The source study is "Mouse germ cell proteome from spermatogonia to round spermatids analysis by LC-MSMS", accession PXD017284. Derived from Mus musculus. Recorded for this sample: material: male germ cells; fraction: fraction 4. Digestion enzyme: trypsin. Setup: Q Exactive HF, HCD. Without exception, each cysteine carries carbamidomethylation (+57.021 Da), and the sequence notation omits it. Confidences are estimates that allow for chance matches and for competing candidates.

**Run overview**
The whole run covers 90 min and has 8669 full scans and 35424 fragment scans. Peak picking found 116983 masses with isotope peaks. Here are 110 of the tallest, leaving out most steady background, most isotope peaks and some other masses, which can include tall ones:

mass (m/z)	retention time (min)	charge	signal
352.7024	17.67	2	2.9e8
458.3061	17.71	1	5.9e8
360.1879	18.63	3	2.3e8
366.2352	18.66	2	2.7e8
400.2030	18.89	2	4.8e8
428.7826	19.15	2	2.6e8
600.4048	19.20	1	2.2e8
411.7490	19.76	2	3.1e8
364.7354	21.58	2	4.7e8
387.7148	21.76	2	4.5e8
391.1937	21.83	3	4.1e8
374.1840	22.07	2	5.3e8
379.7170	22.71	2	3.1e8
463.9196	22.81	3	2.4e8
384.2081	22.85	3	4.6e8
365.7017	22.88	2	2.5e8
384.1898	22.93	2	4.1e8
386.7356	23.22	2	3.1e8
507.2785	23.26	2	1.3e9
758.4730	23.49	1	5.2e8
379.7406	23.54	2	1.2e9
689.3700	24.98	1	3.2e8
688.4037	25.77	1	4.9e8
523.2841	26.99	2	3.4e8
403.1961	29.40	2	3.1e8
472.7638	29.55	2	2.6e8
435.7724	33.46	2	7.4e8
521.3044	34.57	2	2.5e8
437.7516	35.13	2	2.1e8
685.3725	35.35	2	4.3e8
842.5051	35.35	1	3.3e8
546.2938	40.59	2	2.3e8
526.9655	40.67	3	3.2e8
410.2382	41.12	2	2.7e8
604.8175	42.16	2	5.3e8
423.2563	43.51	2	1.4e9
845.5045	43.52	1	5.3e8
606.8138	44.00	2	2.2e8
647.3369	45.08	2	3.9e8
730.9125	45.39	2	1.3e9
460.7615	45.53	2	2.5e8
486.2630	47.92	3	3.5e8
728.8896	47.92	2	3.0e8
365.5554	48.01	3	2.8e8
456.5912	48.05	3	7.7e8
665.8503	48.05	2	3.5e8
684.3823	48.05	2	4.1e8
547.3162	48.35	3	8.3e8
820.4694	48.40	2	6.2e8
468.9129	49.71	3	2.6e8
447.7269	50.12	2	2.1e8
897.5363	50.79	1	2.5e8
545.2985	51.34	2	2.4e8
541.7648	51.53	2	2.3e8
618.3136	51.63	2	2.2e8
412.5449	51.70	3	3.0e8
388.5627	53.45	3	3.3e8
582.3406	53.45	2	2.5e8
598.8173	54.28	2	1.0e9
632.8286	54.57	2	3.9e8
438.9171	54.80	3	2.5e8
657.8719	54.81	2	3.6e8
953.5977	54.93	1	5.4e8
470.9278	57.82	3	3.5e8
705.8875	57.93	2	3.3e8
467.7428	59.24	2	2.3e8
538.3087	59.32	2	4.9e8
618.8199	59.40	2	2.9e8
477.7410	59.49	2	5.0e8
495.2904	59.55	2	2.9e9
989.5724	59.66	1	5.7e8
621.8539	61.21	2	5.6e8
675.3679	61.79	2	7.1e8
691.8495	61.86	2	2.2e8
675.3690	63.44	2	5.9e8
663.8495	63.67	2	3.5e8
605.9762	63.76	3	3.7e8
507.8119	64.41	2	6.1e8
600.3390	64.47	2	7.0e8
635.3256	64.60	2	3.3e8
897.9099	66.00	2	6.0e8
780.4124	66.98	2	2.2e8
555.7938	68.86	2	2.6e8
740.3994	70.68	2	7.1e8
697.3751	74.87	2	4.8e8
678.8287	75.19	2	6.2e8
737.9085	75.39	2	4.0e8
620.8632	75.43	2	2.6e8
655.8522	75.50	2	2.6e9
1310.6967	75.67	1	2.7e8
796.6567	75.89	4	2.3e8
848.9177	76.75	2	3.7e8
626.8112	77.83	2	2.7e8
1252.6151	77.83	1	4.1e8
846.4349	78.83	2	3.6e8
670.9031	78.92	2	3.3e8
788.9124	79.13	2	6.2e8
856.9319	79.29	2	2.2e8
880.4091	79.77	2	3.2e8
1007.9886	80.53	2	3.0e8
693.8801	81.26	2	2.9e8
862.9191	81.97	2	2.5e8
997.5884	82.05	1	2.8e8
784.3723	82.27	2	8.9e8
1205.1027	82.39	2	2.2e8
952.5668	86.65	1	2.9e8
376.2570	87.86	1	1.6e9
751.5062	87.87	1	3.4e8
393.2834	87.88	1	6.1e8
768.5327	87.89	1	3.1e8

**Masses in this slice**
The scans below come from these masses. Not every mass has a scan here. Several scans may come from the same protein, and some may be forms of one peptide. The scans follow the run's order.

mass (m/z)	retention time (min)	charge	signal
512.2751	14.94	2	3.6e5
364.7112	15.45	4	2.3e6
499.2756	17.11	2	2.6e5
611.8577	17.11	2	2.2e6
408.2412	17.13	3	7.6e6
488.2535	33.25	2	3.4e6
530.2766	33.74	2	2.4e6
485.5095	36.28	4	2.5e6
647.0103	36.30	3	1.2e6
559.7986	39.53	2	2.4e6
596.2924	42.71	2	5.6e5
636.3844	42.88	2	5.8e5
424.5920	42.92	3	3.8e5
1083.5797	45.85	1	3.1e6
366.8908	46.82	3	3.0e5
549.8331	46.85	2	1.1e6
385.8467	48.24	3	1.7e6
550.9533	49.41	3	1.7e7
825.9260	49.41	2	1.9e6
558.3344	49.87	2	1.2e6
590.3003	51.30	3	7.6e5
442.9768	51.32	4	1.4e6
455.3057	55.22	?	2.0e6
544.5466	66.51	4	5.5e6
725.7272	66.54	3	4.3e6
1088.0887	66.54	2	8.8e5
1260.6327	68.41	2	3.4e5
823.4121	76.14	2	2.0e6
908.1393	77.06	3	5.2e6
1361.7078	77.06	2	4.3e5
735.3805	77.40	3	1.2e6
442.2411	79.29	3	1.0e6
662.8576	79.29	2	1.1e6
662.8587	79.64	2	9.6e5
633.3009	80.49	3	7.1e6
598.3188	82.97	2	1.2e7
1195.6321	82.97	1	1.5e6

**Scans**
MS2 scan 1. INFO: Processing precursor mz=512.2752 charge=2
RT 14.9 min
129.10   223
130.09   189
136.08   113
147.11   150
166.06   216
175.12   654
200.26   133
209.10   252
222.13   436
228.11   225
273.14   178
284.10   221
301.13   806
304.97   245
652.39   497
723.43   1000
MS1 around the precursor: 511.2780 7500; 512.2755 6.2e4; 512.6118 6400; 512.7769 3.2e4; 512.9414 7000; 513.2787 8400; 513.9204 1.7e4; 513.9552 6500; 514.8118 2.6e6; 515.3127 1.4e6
Marked peaks: 175.12 (y1), 652.39 (y5), 723.43 (y6), 301.13 (b2), 273.14 (a2), 209.10 (int HA), 136.08 (imm Y)
Top candidate: YHAVLQHR (probable, 90%)
Source protein: Solute carrier family 4 (anion exchanger), member 1, adaptor protein (Slc4a1ap, E9PX68)

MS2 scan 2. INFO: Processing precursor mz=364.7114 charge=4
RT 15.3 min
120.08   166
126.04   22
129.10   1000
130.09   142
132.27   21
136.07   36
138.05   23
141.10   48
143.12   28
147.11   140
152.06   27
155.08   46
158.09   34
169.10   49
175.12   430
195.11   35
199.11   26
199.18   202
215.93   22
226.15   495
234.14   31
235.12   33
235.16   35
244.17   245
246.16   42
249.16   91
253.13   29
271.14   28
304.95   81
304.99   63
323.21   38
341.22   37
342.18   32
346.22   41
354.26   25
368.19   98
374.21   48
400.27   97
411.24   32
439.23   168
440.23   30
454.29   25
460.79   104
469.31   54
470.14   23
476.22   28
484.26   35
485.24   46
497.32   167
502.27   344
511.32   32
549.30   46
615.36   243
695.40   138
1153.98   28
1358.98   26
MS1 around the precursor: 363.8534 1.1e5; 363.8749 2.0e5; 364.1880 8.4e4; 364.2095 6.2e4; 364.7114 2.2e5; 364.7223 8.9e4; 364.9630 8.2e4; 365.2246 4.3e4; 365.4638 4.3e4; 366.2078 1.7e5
Marked peaks: none
Top candidate: unidentified

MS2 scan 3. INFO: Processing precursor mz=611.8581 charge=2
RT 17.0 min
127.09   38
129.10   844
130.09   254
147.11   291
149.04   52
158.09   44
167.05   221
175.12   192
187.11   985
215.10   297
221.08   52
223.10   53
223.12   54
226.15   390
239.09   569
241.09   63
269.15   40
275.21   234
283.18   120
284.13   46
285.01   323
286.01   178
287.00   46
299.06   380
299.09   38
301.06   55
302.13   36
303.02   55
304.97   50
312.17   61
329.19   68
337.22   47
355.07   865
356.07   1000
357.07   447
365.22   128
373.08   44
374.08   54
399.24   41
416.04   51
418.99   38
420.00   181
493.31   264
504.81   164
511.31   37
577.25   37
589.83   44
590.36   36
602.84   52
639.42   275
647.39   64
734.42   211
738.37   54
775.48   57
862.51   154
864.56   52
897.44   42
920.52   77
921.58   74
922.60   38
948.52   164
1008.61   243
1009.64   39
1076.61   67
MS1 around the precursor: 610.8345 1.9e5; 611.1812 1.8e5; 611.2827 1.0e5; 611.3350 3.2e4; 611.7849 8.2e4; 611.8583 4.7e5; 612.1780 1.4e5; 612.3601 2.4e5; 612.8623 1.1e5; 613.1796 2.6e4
Marked peaks: 147.11 (y1), 275.21 (y2), 639.42 (y6), 864.56 (y8), 921.58 (y9), 1008.61 (y10), 504.81 (y10²⁺), 215.10 (b2), 302.13 (b3), 738.37 (b8), 948.52 (b10), 1076.61 (b11), 129.10 (y1-H2O), 130.09 (y1-NH3), 284.13 (b3-H2O), 187.11 (a2), 920.52 (a10), 283.18 (int GPK), 365.22 (int PGPL), 493.31 (int PGPLK)
Top candidate: DVSGPKPGPLKK (secure, 99%)
Source protein: Cytoskeleton-associated protein 5 (Ckap5, A2AGT5)

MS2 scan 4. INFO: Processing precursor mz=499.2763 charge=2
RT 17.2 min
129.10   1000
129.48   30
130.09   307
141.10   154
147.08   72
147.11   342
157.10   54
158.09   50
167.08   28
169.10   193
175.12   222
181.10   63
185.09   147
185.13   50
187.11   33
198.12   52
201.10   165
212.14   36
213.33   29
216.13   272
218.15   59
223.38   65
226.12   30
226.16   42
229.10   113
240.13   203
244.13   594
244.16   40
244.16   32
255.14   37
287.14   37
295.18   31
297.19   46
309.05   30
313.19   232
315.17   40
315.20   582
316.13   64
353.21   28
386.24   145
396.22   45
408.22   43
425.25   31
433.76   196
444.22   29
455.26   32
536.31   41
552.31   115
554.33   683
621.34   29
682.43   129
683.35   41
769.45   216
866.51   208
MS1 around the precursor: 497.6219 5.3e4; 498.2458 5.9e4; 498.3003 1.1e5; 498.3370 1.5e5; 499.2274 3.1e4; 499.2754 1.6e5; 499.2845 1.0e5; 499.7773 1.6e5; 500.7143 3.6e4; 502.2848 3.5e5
Marked peaks: 147.11 (y1), 218.15 (y2), 315.20 (y3), 386.24 (y4), 554.33 (y6), 682.43 (y7), 769.45 (y8), 866.51 (y9), 433.76 (y9²⁺), 229.10 (b2), 316.13 (b3), 683.35 (b7), 129.10 (y1-H2O), 130.09 (y1-NH3), 297.19 (y3-H2O), 201.10 (a2), 141.10 (int PA-CO), 157.10 (int PS-CO), 167.08 (int PS-H2O), 169.10 (int PA), 185.09 (int PS), 198.12 (int SK-H2O), 216.13 (int SK), 226.16 (int KP), 240.13 (int PAA), 295.18 (int PSK-H2O), 313.19 (int PSK), 408.22 (int PAAPA), 552.31 (int PSKPAA)
Top candidate: MPSKPAAPAK (secure, 99%)
Source protein: Cytoskeleton-associated protein 5 (Ckap5, A2AGT5)

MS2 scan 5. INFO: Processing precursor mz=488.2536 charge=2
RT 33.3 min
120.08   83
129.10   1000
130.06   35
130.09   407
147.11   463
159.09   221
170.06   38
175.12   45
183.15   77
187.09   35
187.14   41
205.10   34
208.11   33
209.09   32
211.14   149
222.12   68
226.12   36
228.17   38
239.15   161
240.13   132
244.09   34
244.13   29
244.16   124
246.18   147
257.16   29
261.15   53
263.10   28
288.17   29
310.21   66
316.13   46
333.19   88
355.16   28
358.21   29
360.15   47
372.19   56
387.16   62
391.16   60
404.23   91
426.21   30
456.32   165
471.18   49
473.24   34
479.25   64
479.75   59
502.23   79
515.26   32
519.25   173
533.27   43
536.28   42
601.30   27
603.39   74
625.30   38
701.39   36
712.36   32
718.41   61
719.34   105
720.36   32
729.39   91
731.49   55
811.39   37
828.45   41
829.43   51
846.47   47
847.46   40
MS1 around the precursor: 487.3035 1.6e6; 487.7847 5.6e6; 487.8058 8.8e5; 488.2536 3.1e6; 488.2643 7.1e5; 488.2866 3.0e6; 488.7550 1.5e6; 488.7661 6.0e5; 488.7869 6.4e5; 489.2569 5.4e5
Marked peaks: 147.11 (y1), 333.19 (y2), 404.23 (y3), 533.27 (y4), 257.16 (b2), 129.10 (y1-H2O), 130.09 (y1-NH3), 515.26 (y4-H2O), 829.43 (y6-H2O), 239.15 (b2-H2O), 240.13 (b2-NH3), 426.21 (b3-NH3), 625.30 (b5-H2O), 811.39 (b6-H2O), 479.25 (parent-H2O²⁺), 479.75 (parent-NH3²⁺), 387.16 (int WEA), 159.09 (imm W)
Top candidate: QKWEAWK (secure, 99%)
Source protein: Acyl-CoA-binding domain-containing protein 6 (Acbd6, Q9D061)
Likely interfering peptide: KQDFPLVK, charge 2, m/z 487.79; its peaks: 246.18 (y2), 372.19 (b3), 456.32 (y4), 519.25 (b4), 603.39 (y5), 718.41 (y6), 729.39 (b6), 828.45 (b7), 846.47 (y7)

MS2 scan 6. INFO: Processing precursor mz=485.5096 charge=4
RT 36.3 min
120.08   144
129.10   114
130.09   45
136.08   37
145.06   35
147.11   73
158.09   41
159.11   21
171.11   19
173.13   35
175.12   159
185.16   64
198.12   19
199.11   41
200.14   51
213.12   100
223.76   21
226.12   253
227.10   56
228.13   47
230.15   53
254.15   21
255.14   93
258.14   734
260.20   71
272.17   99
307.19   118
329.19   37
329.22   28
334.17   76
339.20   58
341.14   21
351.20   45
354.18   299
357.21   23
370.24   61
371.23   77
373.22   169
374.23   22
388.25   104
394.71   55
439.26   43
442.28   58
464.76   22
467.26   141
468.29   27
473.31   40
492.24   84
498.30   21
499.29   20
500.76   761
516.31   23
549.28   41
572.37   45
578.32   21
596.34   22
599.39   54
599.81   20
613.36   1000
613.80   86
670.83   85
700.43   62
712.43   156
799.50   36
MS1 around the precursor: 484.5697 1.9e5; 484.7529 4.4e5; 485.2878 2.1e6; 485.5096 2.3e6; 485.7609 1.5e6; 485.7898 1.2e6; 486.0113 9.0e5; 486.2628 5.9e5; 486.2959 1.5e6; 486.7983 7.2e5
Marked peaks: 175.12 (y1), 272.17 (y2), 373.22 (y3), 599.39 (y5), 351.20 (b6²⁺), 394.71 (b7²⁺), 500.76 (b9²⁺), 334.17 (b9³⁺), 549.28 (b10²⁺), 613.80 (b11²⁺), 670.83 (b12²⁺), 158.09 (y1-NH3), 255.14 (y2-NH3), 468.29 (y4-H2O), 492.24 (b9-NH3²⁺), 341.14 (int PEN)
Top candidate: RRPGPHSPDPENLLTPR (secure, 99%)
Source protein: Large ribosomal subunit protein mL64 (Gadd45gip1, Q9CR59)
Likely interfering peptide: SGLVPQQIK, charge 2, m/z 485.29; its peaks: 145.06 (b2), 147.11 (y1), 258.14 (b3), 260.20 (y2), 357.21 (b4), 388.25 (y3), 516.31 (y4), 613.36 (y5), 712.43 (y6)

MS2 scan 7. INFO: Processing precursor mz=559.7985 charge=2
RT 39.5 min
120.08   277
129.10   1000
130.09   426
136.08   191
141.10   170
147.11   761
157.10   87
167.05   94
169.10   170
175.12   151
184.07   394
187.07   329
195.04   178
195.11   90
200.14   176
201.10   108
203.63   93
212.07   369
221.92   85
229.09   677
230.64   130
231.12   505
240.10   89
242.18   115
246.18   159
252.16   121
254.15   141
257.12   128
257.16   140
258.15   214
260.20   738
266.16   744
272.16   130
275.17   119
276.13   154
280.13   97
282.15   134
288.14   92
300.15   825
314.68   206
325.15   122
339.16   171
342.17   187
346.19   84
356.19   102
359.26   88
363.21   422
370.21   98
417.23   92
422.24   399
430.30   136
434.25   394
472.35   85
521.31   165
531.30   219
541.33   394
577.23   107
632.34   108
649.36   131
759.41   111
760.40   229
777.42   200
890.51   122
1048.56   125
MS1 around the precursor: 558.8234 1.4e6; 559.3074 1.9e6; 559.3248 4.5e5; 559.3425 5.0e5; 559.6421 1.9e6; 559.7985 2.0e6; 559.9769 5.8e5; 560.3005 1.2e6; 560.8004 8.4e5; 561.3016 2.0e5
Marked peaks: 147.11 (y1), 275.17 (y2), 422.24 (y3), 521.31 (y4), 649.36 (y5), 777.42 (y6), 890.51 (y7), 229.09 (b2), 342.17 (b3), 129.10 (y1-H2O), 130.09 (y1-NH3), 257.16 (y2-H2O), 258.15 (y2-NH3), 632.34 (y5-NH3), 760.40 (y6-NH3), 212.07 (b2-NH3), 325.15 (b3-NH3), 201.10 (a2), 356.19 (int NIQ), 370.21 (int IQQ), 120.08 (imm F)
Top candidate: NNIQQVFQK (secure, 99%)
Source protein: Conserved oligomeric Golgi complex subunit 3 (Cog3, Q8CI04)

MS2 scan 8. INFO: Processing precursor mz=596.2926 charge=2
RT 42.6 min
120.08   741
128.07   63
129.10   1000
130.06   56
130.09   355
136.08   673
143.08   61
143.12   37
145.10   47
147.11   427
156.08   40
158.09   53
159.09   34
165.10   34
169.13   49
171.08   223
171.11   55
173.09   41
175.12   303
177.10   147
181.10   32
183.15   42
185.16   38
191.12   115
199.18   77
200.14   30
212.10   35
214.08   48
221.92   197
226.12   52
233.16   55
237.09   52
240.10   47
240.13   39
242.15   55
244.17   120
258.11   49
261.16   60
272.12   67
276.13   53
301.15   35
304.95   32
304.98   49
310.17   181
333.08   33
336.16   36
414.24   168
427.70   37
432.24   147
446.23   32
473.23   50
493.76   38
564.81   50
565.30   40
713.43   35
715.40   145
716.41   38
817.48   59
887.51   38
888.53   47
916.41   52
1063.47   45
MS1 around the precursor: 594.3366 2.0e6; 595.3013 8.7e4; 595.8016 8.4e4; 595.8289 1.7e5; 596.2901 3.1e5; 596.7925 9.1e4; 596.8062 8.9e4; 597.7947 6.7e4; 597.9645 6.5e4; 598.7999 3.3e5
Marked peaks: 147.11 (y1), 310.17 (y2), 473.23 (y3), 916.41 (y6), 129.10 (y1-H2O), 130.09 (y1-NH3), 120.08 (imm F), 136.08 (imm Y), 159.09 (imm W)
Top candidate: KFQEWYYK (uncertain, 45%); alternatively something unlisted (uncertain, 55%)
Source protein: Zinc finger MYM-type protein 2 (Zmym2, Q9CU65), if the peptide is right

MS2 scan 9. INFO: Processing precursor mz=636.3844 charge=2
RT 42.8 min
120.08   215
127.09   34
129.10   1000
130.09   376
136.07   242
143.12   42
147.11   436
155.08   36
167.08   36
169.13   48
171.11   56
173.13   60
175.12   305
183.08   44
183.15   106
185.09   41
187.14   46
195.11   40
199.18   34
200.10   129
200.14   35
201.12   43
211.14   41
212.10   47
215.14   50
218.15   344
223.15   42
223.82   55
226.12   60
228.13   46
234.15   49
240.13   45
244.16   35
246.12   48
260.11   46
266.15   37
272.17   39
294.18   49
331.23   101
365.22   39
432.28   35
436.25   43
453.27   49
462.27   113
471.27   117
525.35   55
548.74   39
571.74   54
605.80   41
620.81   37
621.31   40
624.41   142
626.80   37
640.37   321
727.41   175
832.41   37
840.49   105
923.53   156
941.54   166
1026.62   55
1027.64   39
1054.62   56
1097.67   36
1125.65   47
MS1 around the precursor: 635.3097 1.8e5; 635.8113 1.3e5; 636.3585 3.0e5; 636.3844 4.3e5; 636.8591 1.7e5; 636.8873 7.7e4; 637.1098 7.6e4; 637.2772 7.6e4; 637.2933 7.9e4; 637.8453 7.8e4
Marked peaks: 147.11 (y1), 218.15 (y2), 331.23 (y3), 432.28 (y4), 525.35 (b5), 640.37 (b6), 727.41 (b7), 840.49 (b8), 941.54 (b9), 471.27 (b9²⁺), 1054.62 (b10), 1125.65 (b11), 129.10 (y1-H2O), 130.09 (y1-NH3), 200.14 (y2-H2O), 201.12 (y2-NH3), 436.25 (y9-H2O²⁺), 923.53 (b9-H2O), 462.27 (b9-H2O²⁺), 1097.67 (a11), 187.14 (int IT-CO), 215.14 (int IT)
Top candidate: RIIAAN[Deamidated]SITLAK (secure, 98%)
Source protein: Inositol monophosphatase 1 (Impa1, O55023)

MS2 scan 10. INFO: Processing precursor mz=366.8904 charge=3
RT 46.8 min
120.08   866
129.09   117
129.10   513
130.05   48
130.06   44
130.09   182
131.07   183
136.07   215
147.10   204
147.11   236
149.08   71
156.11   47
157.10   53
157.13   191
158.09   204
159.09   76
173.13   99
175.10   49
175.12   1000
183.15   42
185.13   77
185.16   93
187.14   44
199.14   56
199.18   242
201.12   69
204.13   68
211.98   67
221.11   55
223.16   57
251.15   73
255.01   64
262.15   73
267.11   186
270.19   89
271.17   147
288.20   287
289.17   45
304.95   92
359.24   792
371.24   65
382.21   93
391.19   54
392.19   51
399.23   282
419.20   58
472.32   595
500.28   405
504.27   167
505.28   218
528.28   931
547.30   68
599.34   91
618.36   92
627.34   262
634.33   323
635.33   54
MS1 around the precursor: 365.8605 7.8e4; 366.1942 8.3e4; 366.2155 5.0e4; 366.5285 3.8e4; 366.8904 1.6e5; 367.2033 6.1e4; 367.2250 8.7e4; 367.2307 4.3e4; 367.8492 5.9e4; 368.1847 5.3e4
Marked peaks: 175.12 (y1), 288.20 (y2), 359.24 (y3), 472.32 (y4), 270.19 (b2), 399.23 (b3), 528.28 (b4), 627.34 (b5), 158.09 (y1-NH3), 271.17 (y2-NH3), 382.21 (b3-NH3), 371.24 (a3), 500.28 (a4), 157.13 (int LA-CO), 185.13 (int LA)
Top candidate: RLEEVLAIR (secure, 99%)
Source protein: Cytoplasmic dynein 2 heavy chain 1 (Dync2h1, Q45VK7)

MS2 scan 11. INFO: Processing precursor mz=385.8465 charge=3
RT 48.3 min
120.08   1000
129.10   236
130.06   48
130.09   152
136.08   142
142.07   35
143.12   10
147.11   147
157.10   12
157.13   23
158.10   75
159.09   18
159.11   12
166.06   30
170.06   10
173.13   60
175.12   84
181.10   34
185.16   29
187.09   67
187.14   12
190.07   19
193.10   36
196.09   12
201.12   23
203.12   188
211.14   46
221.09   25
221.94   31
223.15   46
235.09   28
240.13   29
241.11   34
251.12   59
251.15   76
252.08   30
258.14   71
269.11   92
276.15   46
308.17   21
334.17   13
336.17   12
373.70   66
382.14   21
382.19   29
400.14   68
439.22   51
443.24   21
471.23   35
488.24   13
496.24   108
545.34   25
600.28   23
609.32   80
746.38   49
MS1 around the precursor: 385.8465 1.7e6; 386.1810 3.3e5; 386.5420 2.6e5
Marked peaks: 147.11 (y1), 276.15 (y2), 439.22 (y3), 496.24 (y4), 609.32 (y5), 746.38 (y6), 373.70 (y6²⁺), 129.10 (y1-H2O), 130.09 (y1-NH3), 258.14 (y2-H2O), 251.12 (a2), 193.10 (int GY-CO), 221.09 (int GY), 223.15 (int HL-CO), 241.11 (int MH-CO), 251.15 (int HL), 269.11 (int MH), 308.17 (int HLG), 334.17 (int LGY), 382.19 (int MHL), 400.14 (int MMH), 471.23 (int HLGY), 120.08 (imm F), 136.08 (imm Y)
Top candidate: FMMHLGYEK (secure, 99%)
Source protein: Cytoskeleton-associated protein 5 (Ckap5, A2AGT5)

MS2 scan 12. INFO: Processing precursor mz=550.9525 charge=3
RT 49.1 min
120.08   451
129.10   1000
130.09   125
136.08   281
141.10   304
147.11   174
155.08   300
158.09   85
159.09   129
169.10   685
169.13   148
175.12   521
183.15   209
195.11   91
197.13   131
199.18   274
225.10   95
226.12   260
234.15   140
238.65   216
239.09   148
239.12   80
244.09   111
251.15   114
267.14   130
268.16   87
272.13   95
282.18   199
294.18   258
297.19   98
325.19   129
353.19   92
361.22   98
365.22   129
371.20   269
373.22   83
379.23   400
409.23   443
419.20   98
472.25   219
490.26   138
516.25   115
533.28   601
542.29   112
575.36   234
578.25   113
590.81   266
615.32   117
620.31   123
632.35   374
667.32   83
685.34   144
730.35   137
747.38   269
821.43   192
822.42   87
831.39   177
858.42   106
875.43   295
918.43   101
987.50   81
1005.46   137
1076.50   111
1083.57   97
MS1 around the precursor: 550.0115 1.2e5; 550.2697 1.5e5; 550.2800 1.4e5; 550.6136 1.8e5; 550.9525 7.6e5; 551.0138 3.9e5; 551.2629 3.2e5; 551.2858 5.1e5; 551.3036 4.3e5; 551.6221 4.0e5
Marked peaks: 147.11 (y1), 234.15 (y2), 371.20 (y3), 615.32 (y5), 730.35 (y6), 831.39 (y7), 918.43 (y8), 1005.46 (y9), 1076.50 (y10), 685.34 (y13²⁺), 169.10 (b2), 282.18 (b3), 379.23 (b4), 575.36 (b6), 129.10 (y1-H2O), 130.09 (y1-NH3), 353.19 (y3-H2O), 361.22 (b4-H2O), 141.10 (a2), 268.16 (int PVA), 294.18 (int PPV), 365.22 (int PPVA)
Top candidate: PAIPPVASSTDMLHSK (secure, 99%)
Source protein: Cytoskeleton-associated protein 5 (Ckap5, A2AGT5)

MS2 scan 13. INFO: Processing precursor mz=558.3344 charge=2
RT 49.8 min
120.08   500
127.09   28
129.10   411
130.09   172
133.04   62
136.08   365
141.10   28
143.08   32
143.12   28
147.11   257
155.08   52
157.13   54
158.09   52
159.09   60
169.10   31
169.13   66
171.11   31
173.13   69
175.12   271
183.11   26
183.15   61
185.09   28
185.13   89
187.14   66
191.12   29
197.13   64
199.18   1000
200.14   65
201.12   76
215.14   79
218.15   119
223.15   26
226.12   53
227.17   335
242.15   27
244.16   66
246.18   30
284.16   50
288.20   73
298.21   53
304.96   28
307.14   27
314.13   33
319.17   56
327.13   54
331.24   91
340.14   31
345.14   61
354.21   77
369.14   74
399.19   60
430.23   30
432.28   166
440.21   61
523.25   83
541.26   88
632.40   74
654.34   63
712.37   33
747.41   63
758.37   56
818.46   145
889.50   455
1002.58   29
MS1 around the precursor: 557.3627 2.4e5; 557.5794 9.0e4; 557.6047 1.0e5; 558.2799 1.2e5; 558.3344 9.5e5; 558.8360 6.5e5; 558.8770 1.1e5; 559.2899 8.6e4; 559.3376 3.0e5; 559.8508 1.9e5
Relative to scan 9, this peptide measures about 156.10 Da lighter. The peaks in common include that scan's y1, y2, y3 and y4.
Marked peaks: 147.11 (y1), 218.15 (y2), 331.24 (y3), 432.28 (y4), 632.40 (y6), 747.41 (y7), 818.46 (y8), 889.50 (y9), 1002.58 (y10), 227.17 (b2), 298.21 (b3), 129.10 (y1-H2O), 130.09 (y1-NH3), 200.14 (y2-H2O), 201.12 (y2-NH3), 199.18 (a2), 143.08 (int AA), 157.13 (int IA-CO), 185.13 (int IA), 187.14 (int IT-CO), 197.13 (int IT-H2O), 215.14 (int IT), 345.14 (int AAN[Deamidated]S)
Top candidate: IIAAN[Deamidated]SITLAK (secure, 99%)
Source protein: Inositol monophosphatase 1 (Impa1, O55023)

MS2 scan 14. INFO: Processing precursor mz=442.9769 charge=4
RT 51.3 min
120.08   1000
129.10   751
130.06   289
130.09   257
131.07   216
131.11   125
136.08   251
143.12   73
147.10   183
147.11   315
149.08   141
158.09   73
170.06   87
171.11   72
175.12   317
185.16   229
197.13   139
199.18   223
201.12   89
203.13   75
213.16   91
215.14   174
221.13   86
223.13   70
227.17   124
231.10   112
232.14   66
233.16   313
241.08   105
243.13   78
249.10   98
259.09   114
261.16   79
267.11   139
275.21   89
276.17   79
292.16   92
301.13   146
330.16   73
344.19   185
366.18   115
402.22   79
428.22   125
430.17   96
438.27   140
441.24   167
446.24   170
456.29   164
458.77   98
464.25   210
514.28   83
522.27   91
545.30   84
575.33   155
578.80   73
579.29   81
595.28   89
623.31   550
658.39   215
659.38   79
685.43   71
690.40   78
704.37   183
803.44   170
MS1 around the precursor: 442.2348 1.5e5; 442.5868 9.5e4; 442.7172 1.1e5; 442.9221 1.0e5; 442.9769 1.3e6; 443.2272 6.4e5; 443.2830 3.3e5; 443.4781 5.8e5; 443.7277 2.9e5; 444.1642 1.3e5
Marked peaks: 147.11 (y1), 275.21 (y2), 438.27 (y3), 575.33 (y4), 704.37 (y5), 803.44 (y6), 402.22 (y6²⁺), 458.77 (y7²⁺), 276.17 (b2), 464.25 (b4), 595.28 (b5), 129.10 (y1-H2O), 130.09 (y1-NH3), 514.28 (y8-H2O²⁺), 578.80 (y9-H2O²⁺), 579.29 (y9-NH3²⁺), 446.24 (b4-H2O), 366.18 (int VEH), 430.17 (int EHY), 120.08 (imm F), 136.08 (imm Y)
Top candidate: KFSTMEELVEHYKK (secure, 99%)
Source protein: SH2/SH3 adapter protein Nck1 (Nck1, Q99M51)

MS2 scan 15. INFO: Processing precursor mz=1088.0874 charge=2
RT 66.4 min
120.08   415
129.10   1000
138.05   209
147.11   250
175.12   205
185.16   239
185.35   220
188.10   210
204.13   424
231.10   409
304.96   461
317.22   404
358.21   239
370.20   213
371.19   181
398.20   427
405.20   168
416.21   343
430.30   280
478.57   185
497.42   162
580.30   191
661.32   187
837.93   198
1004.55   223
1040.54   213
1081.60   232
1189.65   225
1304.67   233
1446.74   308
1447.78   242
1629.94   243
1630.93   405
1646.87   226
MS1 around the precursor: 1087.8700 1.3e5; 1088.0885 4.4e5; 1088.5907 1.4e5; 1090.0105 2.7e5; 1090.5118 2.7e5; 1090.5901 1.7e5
Marked peaks: 147.11 (y1), 204.13 (y2), 317.22 (y3), 430.30 (y4), 1081.60 (y10), 1646.87 (y15), 416.21 (b4), 837.93 (b15²⁺), 129.10 (y1-H2O), 398.20 (b4-H2O)
Top candidate: LSNTLSLDIHENHSLALLGK (probable, 90%)
Source protein: Tripeptidyl-peptidase 2 (Tpp2, Q64514)

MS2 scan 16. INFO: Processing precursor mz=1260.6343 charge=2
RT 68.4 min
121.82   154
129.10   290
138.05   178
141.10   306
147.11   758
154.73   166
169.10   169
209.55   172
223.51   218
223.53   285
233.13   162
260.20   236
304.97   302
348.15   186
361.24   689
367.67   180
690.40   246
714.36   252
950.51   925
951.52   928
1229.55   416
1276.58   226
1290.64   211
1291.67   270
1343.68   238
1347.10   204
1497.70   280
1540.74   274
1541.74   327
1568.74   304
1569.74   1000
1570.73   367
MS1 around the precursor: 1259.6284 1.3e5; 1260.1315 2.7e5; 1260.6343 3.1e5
Marked peaks: 147.11 (y1), 260.20 (y2), 361.24 (y3), 690.40 (y6), 950.51 (y8), 169.10 (b2), 714.36 (b6), 1497.70 (b14), 1568.74 (b15), 129.10 (y1-H2O), 141.10 (a2), 1540.74 (a15), 951.52 (y8 iso1), 1541.74 (a15 iso1), 1569.74 (b15 iso1)
Top candidate: APPYREPSWGSPATAPYSLETLK selected as M+2 (probable, 90%)
Source protein: Solute carrier family 4 (anion exchanger), member 1, adaptor protein (Slc4a1ap, E9PX68)

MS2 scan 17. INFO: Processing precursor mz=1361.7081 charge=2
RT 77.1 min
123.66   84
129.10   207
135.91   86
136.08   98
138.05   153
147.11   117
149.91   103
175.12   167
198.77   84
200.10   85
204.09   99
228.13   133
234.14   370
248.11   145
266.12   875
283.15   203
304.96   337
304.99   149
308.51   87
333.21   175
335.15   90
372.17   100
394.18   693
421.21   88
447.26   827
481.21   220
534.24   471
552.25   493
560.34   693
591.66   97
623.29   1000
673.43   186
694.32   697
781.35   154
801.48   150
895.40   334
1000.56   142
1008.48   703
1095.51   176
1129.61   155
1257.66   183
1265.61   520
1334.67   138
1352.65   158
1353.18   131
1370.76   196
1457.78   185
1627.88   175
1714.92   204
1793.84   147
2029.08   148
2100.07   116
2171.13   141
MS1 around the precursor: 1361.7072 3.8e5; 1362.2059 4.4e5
Marked peaks: 147.11 (y1), 234.14 (y2), 333.21 (y3), 447.26 (y4), 560.34 (y5), 673.43 (y6), 801.48 (y7), 1000.56 (y9), 1129.61 (y10), 1257.66 (y11), 1370.76 (y12), 1457.78 (y13), 1627.88 (y15), 1714.92 (y16), 2029.08 (y19), 2171.13 (y21), 266.12 (b3), 394.18 (b4), 481.21 (b5), 552.25 (b6), 623.29 (b7), 694.32 (b8), 781.35 (b9), 895.40 (b10), 1008.48 (b11), 1095.51 (b12), 1265.61 (b14), 1352.65 (b15), 1793.84 (b19), 129.10 (y1-H2O), 248.11 (b3-H2O), 534.24 (b6-H2O), 1353.18 (parent-NH3²⁺), 200.10 (int AQ), 228.13 (int NL)
Top candidate: AGHQSAAASNLSGLSLQEAQQILNVSK (secure, 99%)
Source protein: Mitochondrial import inner membrane translocase subunit TIM16 (Pam16, Q9CQV1)

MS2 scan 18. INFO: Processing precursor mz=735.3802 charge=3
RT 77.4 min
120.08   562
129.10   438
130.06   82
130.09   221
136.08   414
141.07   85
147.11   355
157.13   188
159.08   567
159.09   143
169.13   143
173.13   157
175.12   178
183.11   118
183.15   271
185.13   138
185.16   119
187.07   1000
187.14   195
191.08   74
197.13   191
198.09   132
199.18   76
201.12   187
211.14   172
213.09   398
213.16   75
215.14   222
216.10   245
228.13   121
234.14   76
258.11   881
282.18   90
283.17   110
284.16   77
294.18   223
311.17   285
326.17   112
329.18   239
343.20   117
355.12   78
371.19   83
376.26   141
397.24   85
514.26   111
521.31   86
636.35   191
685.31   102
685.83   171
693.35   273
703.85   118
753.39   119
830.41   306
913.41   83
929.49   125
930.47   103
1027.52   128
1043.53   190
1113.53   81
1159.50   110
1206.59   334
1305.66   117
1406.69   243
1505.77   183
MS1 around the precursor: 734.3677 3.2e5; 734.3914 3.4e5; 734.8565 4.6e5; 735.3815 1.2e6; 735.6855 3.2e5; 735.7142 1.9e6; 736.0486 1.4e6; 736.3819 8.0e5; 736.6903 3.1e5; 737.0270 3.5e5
Marked peaks: 147.11 (y1), 294.18 (y2), 197.13 (y3²⁺), 521.31 (y4), 693.35 (y6), 830.41 (y7), 929.49 (y8), 1043.53 (y9), 1206.59 (y10), 1305.66 (y11), 1406.69 (y12), 703.85 (y12²⁺), 1505.77 (y13), 753.39 (y13²⁺), 187.07 (b2), 258.11 (b3), 371.19 (b4), 129.10 (y1-H2O), 130.09 (y1-NH3), 159.08 (a2), 343.20 (a4), 157.13 (int AL-CO), 173.13 (int VT-CO), 183.11 (int VT-H2O), 185.13 (int AL), 185.16 (int IV-CO), 187.14 (int TI-CO), 198.09 (int NT-H2O), 201.12 (int VT), 213.16 (int IV), 215.14 (int TI), 216.10 (int NT), 228.13 (int LN), 311.17 (int LNT-H2O), 329.18 (int LNT), 120.08 (imm F), 136.08 (imm Y)
Top candidate: N[Deamidated]AALNTIVTVYNVHGDQVFK (probable, 95%)
Source protein: Cytoskeleton-associated protein 5 (Ckap5, A2AGT5)

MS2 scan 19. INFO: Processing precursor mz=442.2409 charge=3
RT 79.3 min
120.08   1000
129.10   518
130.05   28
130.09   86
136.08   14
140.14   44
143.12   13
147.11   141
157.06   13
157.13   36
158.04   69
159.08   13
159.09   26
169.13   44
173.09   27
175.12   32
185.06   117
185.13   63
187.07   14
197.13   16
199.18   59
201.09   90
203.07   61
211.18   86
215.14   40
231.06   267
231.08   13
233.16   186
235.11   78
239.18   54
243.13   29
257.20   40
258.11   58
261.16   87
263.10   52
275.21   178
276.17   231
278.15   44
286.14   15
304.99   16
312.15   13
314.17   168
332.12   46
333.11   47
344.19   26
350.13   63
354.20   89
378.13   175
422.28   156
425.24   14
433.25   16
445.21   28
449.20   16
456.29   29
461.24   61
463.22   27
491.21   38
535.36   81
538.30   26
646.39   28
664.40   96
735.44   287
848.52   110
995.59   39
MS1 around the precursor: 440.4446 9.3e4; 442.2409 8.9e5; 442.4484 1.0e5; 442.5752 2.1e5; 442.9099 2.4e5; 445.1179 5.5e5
Marked peaks: 147.11 (y1), 275.21 (y2), 422.28 (y3), 535.36 (y4), 664.40 (y5), 735.44 (y6), 848.52 (y7), 995.59 (y8), 129.10 (y1-H2O), 130.09 (y1-NH3), 257.20 (y2-H2O), 646.39 (y5-H2O), 314.17 (int LAE), 378.13 (int N[Deamidated]DF), 461.24 (int FLAE), 491.21 (int N[Deamidated]DFL), 120.08 (imm F)
Top candidate: VN[Deamidated]DFLAEIFKK (secure, 98%)
Source protein: Cytoskeleton-associated protein 5 (Ckap5, A2AGT5)

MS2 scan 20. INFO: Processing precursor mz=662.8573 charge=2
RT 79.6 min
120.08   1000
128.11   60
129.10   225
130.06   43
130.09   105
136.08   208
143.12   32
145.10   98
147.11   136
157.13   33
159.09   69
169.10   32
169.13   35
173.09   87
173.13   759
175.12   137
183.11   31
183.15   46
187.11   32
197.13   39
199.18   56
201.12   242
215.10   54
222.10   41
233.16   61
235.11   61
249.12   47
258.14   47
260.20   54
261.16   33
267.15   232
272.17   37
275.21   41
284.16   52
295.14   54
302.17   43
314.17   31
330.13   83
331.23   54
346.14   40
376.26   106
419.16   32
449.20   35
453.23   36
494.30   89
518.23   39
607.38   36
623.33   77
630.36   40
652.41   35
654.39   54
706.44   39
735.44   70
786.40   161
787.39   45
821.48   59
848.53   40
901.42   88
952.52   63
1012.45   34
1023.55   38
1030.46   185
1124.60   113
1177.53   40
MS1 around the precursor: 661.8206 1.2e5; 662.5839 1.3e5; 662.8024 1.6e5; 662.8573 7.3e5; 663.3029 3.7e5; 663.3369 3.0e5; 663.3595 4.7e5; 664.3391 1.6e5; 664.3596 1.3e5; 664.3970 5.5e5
Same neutral mass as scan 19, in a different charge state and at about the same time. Recurring here: that scan's y1, y2, y6 and y7.
Marked peaks: 147.11 (y1), 275.21 (y2), 735.44 (y6), 848.53 (y7), 215.10 (b2), 330.13 (b3), 129.10 (y1-H2O), 130.09 (y1-NH3), 187.11 (a2), 314.17 (int LAE), 120.08 (imm F)
Top candidate: VN[Deamidated]DFLAEIFKK (favoured, 80%); alternatively something unlisted (outside chance, 20%)
Source protein: Cytoskeleton-associated protein 5 (Ckap5, A2AGT5), if the peptide is right

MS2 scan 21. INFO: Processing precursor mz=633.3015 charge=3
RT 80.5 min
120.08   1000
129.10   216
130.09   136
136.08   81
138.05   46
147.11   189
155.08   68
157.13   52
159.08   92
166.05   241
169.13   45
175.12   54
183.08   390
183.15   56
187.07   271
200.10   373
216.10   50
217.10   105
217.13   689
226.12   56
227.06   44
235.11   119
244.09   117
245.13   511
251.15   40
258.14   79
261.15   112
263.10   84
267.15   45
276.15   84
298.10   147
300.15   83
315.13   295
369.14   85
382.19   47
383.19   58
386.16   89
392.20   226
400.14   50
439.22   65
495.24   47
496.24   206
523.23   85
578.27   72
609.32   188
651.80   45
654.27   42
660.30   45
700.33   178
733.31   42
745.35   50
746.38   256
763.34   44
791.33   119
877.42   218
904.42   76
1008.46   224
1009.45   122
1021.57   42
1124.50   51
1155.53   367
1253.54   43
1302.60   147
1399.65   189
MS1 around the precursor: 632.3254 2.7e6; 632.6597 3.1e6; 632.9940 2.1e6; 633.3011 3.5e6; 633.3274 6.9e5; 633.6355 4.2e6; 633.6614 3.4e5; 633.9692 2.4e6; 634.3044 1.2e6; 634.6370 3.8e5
Compared with scan 11, this peptide measures about 742.37 Da heavier. Shared peaks include scan 11's y1, y2, y3, y4, y5 and y6.
Marked peaks: 147.11 (y1), 276.15 (y2), 439.22 (y3), 496.24 (y4), 609.32 (y5), 746.38 (y6), 877.42 (y7), 1008.46 (y8), 1155.53 (y9), 578.27 (y9²⁺), 1302.60 (y10), 651.80 (y10²⁺), 1399.65 (y11), 700.33 (y11²⁺), 200.10 (b2), 315.13 (b3), 386.16 (b4), 129.10 (y1-H2O), 130.09 (y1-NH3), 258.14 (y2-H2O), 183.08 (b2-NH3), 298.10 (b3-NH3), 369.14 (b4-NH3), 159.08 (int DA-CO), 187.07 (int DA), 216.10 (int QD-CO), 217.13 (int PF-CO), 244.09 (int QD), 245.13 (int PF), 251.15 (int HL), 300.15 (int DAL), 382.19 (int MHL), 392.20 (int PFF), 400.14 (int MMH), 523.23 (int PFFM), 654.27 (int PFFMM), 791.33 (int PFFMMH), 120.08 (imm F), 136.08 (imm Y)
Top candidate: AQDALPFFMMHLGYEK (secure, 99%)
Source protein: Cytoskeleton-associated protein 5 (Ckap5, A2AGT5)

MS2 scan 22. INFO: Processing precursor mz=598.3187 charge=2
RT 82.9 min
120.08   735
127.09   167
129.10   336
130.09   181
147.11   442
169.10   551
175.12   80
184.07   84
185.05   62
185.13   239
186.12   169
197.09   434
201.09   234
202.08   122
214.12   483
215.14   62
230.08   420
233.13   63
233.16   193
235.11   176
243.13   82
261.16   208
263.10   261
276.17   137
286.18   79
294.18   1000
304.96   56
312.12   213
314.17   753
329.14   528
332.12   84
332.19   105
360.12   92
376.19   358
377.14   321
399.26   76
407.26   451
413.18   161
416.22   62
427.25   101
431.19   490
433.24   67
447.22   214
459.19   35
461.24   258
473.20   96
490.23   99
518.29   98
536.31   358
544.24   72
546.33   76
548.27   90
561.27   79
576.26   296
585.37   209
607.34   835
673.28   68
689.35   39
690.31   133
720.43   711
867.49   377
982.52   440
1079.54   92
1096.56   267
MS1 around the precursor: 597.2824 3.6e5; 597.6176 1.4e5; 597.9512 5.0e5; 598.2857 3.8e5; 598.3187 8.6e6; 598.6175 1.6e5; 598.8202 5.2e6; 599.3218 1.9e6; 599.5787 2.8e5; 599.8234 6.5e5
Marked peaks: 147.11 (y1), 294.18 (y2), 407.26 (y3), 536.31 (y4), 607.34 (y5), 720.43 (y6), 867.49 (y7), 982.52 (y8), 1096.56 (y9), 214.12 (b2), 329.14 (b3), 129.10 (y1-H2O), 130.09 (y1-NH3), 276.17 (y2-H2O), 518.29 (y4-H2O), 1079.54 (y9-NH3), 197.09 (b2-NH3), 312.12 (b3-NH3), 459.19 (b4-NH3), 186.12 (a2), 185.13 (int LA), 201.09 (int AE), 202.08 (int ND-CO), 215.14 (int EI-CO), 230.08 (int ND), 233.16 (int FL-CO), 235.11 (int DF-CO), 243.13 (int EI), 261.16 (int FL), 263.10 (int DF), 314.17 (int LAE), 332.19 (int FLA), 376.19 (int DFL), 377.14 (int NDF), 427.25 (int LAEI), 447.22 (int DFLA), 461.24 (int FLAE), 490.23 (int NDFL), 120.08 (imm F)
Top candidate: VNDFLAEIFK (secure, 99%)
Source protein: Cytoskeleton-associated protein 5 (Ckap5, A2AGT5)

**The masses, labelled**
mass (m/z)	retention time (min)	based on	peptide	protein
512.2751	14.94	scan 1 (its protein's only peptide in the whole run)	YHAVLQHR	Slc4a1ap (rests on one peptide)
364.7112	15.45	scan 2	unknown	-
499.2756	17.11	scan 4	MPSKPAAPAK	Ckap5
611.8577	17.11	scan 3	DVSGPKPGPLKK	Ckap5
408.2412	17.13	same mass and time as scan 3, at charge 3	DVSGPKPGPLKK	Ckap5
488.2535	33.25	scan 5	QKWEAWK	Acbd6
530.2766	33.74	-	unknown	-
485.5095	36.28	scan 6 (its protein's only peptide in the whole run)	RRPGPHSPDPENLLTPR	Gadd45gip1 (rests on one peptide)
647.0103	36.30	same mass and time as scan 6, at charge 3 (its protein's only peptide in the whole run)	RRPGPHSPDPENLLTPR	Gadd45gip1 (rests on one peptide)
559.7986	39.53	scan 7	NNIQQVFQK	Cog3
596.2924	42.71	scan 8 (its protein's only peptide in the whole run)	KFQEWYYK (only a guess)	Zmym2, if the peptide is right (rests on one peptide)
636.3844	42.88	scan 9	RIIAAN[Deamidated]SITLAK	Impa1
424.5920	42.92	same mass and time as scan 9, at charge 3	RIIAAN[Deamidated]SITLAK	Impa1
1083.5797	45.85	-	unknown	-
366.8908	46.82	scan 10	RLEEVLAIR	Dync2h1
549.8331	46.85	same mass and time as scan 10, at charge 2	RLEEVLAIR	Dync2h1
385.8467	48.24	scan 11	FMMHLGYEK	Ckap5
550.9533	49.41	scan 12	PAIPPVASSTDMLHSK	Ckap5
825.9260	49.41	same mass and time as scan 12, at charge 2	PAIPPVASSTDMLHSK	Ckap5
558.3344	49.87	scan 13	IIAAN[Deamidated]SITLAK	Impa1
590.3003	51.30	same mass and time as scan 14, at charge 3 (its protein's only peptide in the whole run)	KFSTMEELVEHYKK	Nck1 (rests on one peptide)
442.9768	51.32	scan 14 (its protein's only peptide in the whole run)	KFSTMEELVEHYKK	Nck1 (rests on one peptide)
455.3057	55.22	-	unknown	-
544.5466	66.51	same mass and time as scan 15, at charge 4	LSNTLSLDIHENHSLALLGK	Tpp2
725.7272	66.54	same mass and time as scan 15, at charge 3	LSNTLSLDIHENHSLALLGK	Tpp2
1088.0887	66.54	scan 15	LSNTLSLDIHENHSLALLGK	Tpp2
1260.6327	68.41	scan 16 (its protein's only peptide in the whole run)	APPYREPSWGSPATAPYSLETLK selected as M+2	Slc4a1ap (rests on one peptide)
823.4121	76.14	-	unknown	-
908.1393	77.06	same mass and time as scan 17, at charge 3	AGHQSAAASNLSGLSLQEAQQILNVSK	Pam16
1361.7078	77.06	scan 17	AGHQSAAASNLSGLSLQEAQQILNVSK	Pam16
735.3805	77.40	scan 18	N[Deamidated]AALNTIVTVYNVHGDQVFK	Ckap5
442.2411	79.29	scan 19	VN[Deamidated]DFLAEIFKK	Ckap5
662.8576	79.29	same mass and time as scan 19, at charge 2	VN[Deamidated]DFLAEIFKK	Ckap5
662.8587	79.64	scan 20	VN[Deamidated]DFLAEIFKK (uncertain)	Ckap5, if the peptide is right
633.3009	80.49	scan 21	AQDALPFFMMHLGYEK	Ckap5
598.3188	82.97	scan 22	VNDFLAEIFK	Ckap5
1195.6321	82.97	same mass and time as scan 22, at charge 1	VNDFLAEIFK	Ckap5

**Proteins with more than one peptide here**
- Scans 1 and 16: 2 peptides of Solute carrier family 4 (anion exchanger), member 1, adaptor protein (Slc4a1ap, E9PX68). These scans cover residues 97-119 and 155-162 of its 744 residues.
- Scans 3, 4, 11, 12, 18, 19, 21 and 22: 8 peptides of Cytoskeleton-associated protein 5 (Ckap5, A2AGT5). These scans cover residues 534-545, 1038-1053, 1080-1089, 1384-1403, 1829-1839 and 1966-1981 of its 2032 residues. Scan 20 may belong here too.
- Scans 9 and 13: 2 peptides of Inositol monophosphatase 1 (Impa1, O55023). These scans cover residues 249-260 of its 277 residues.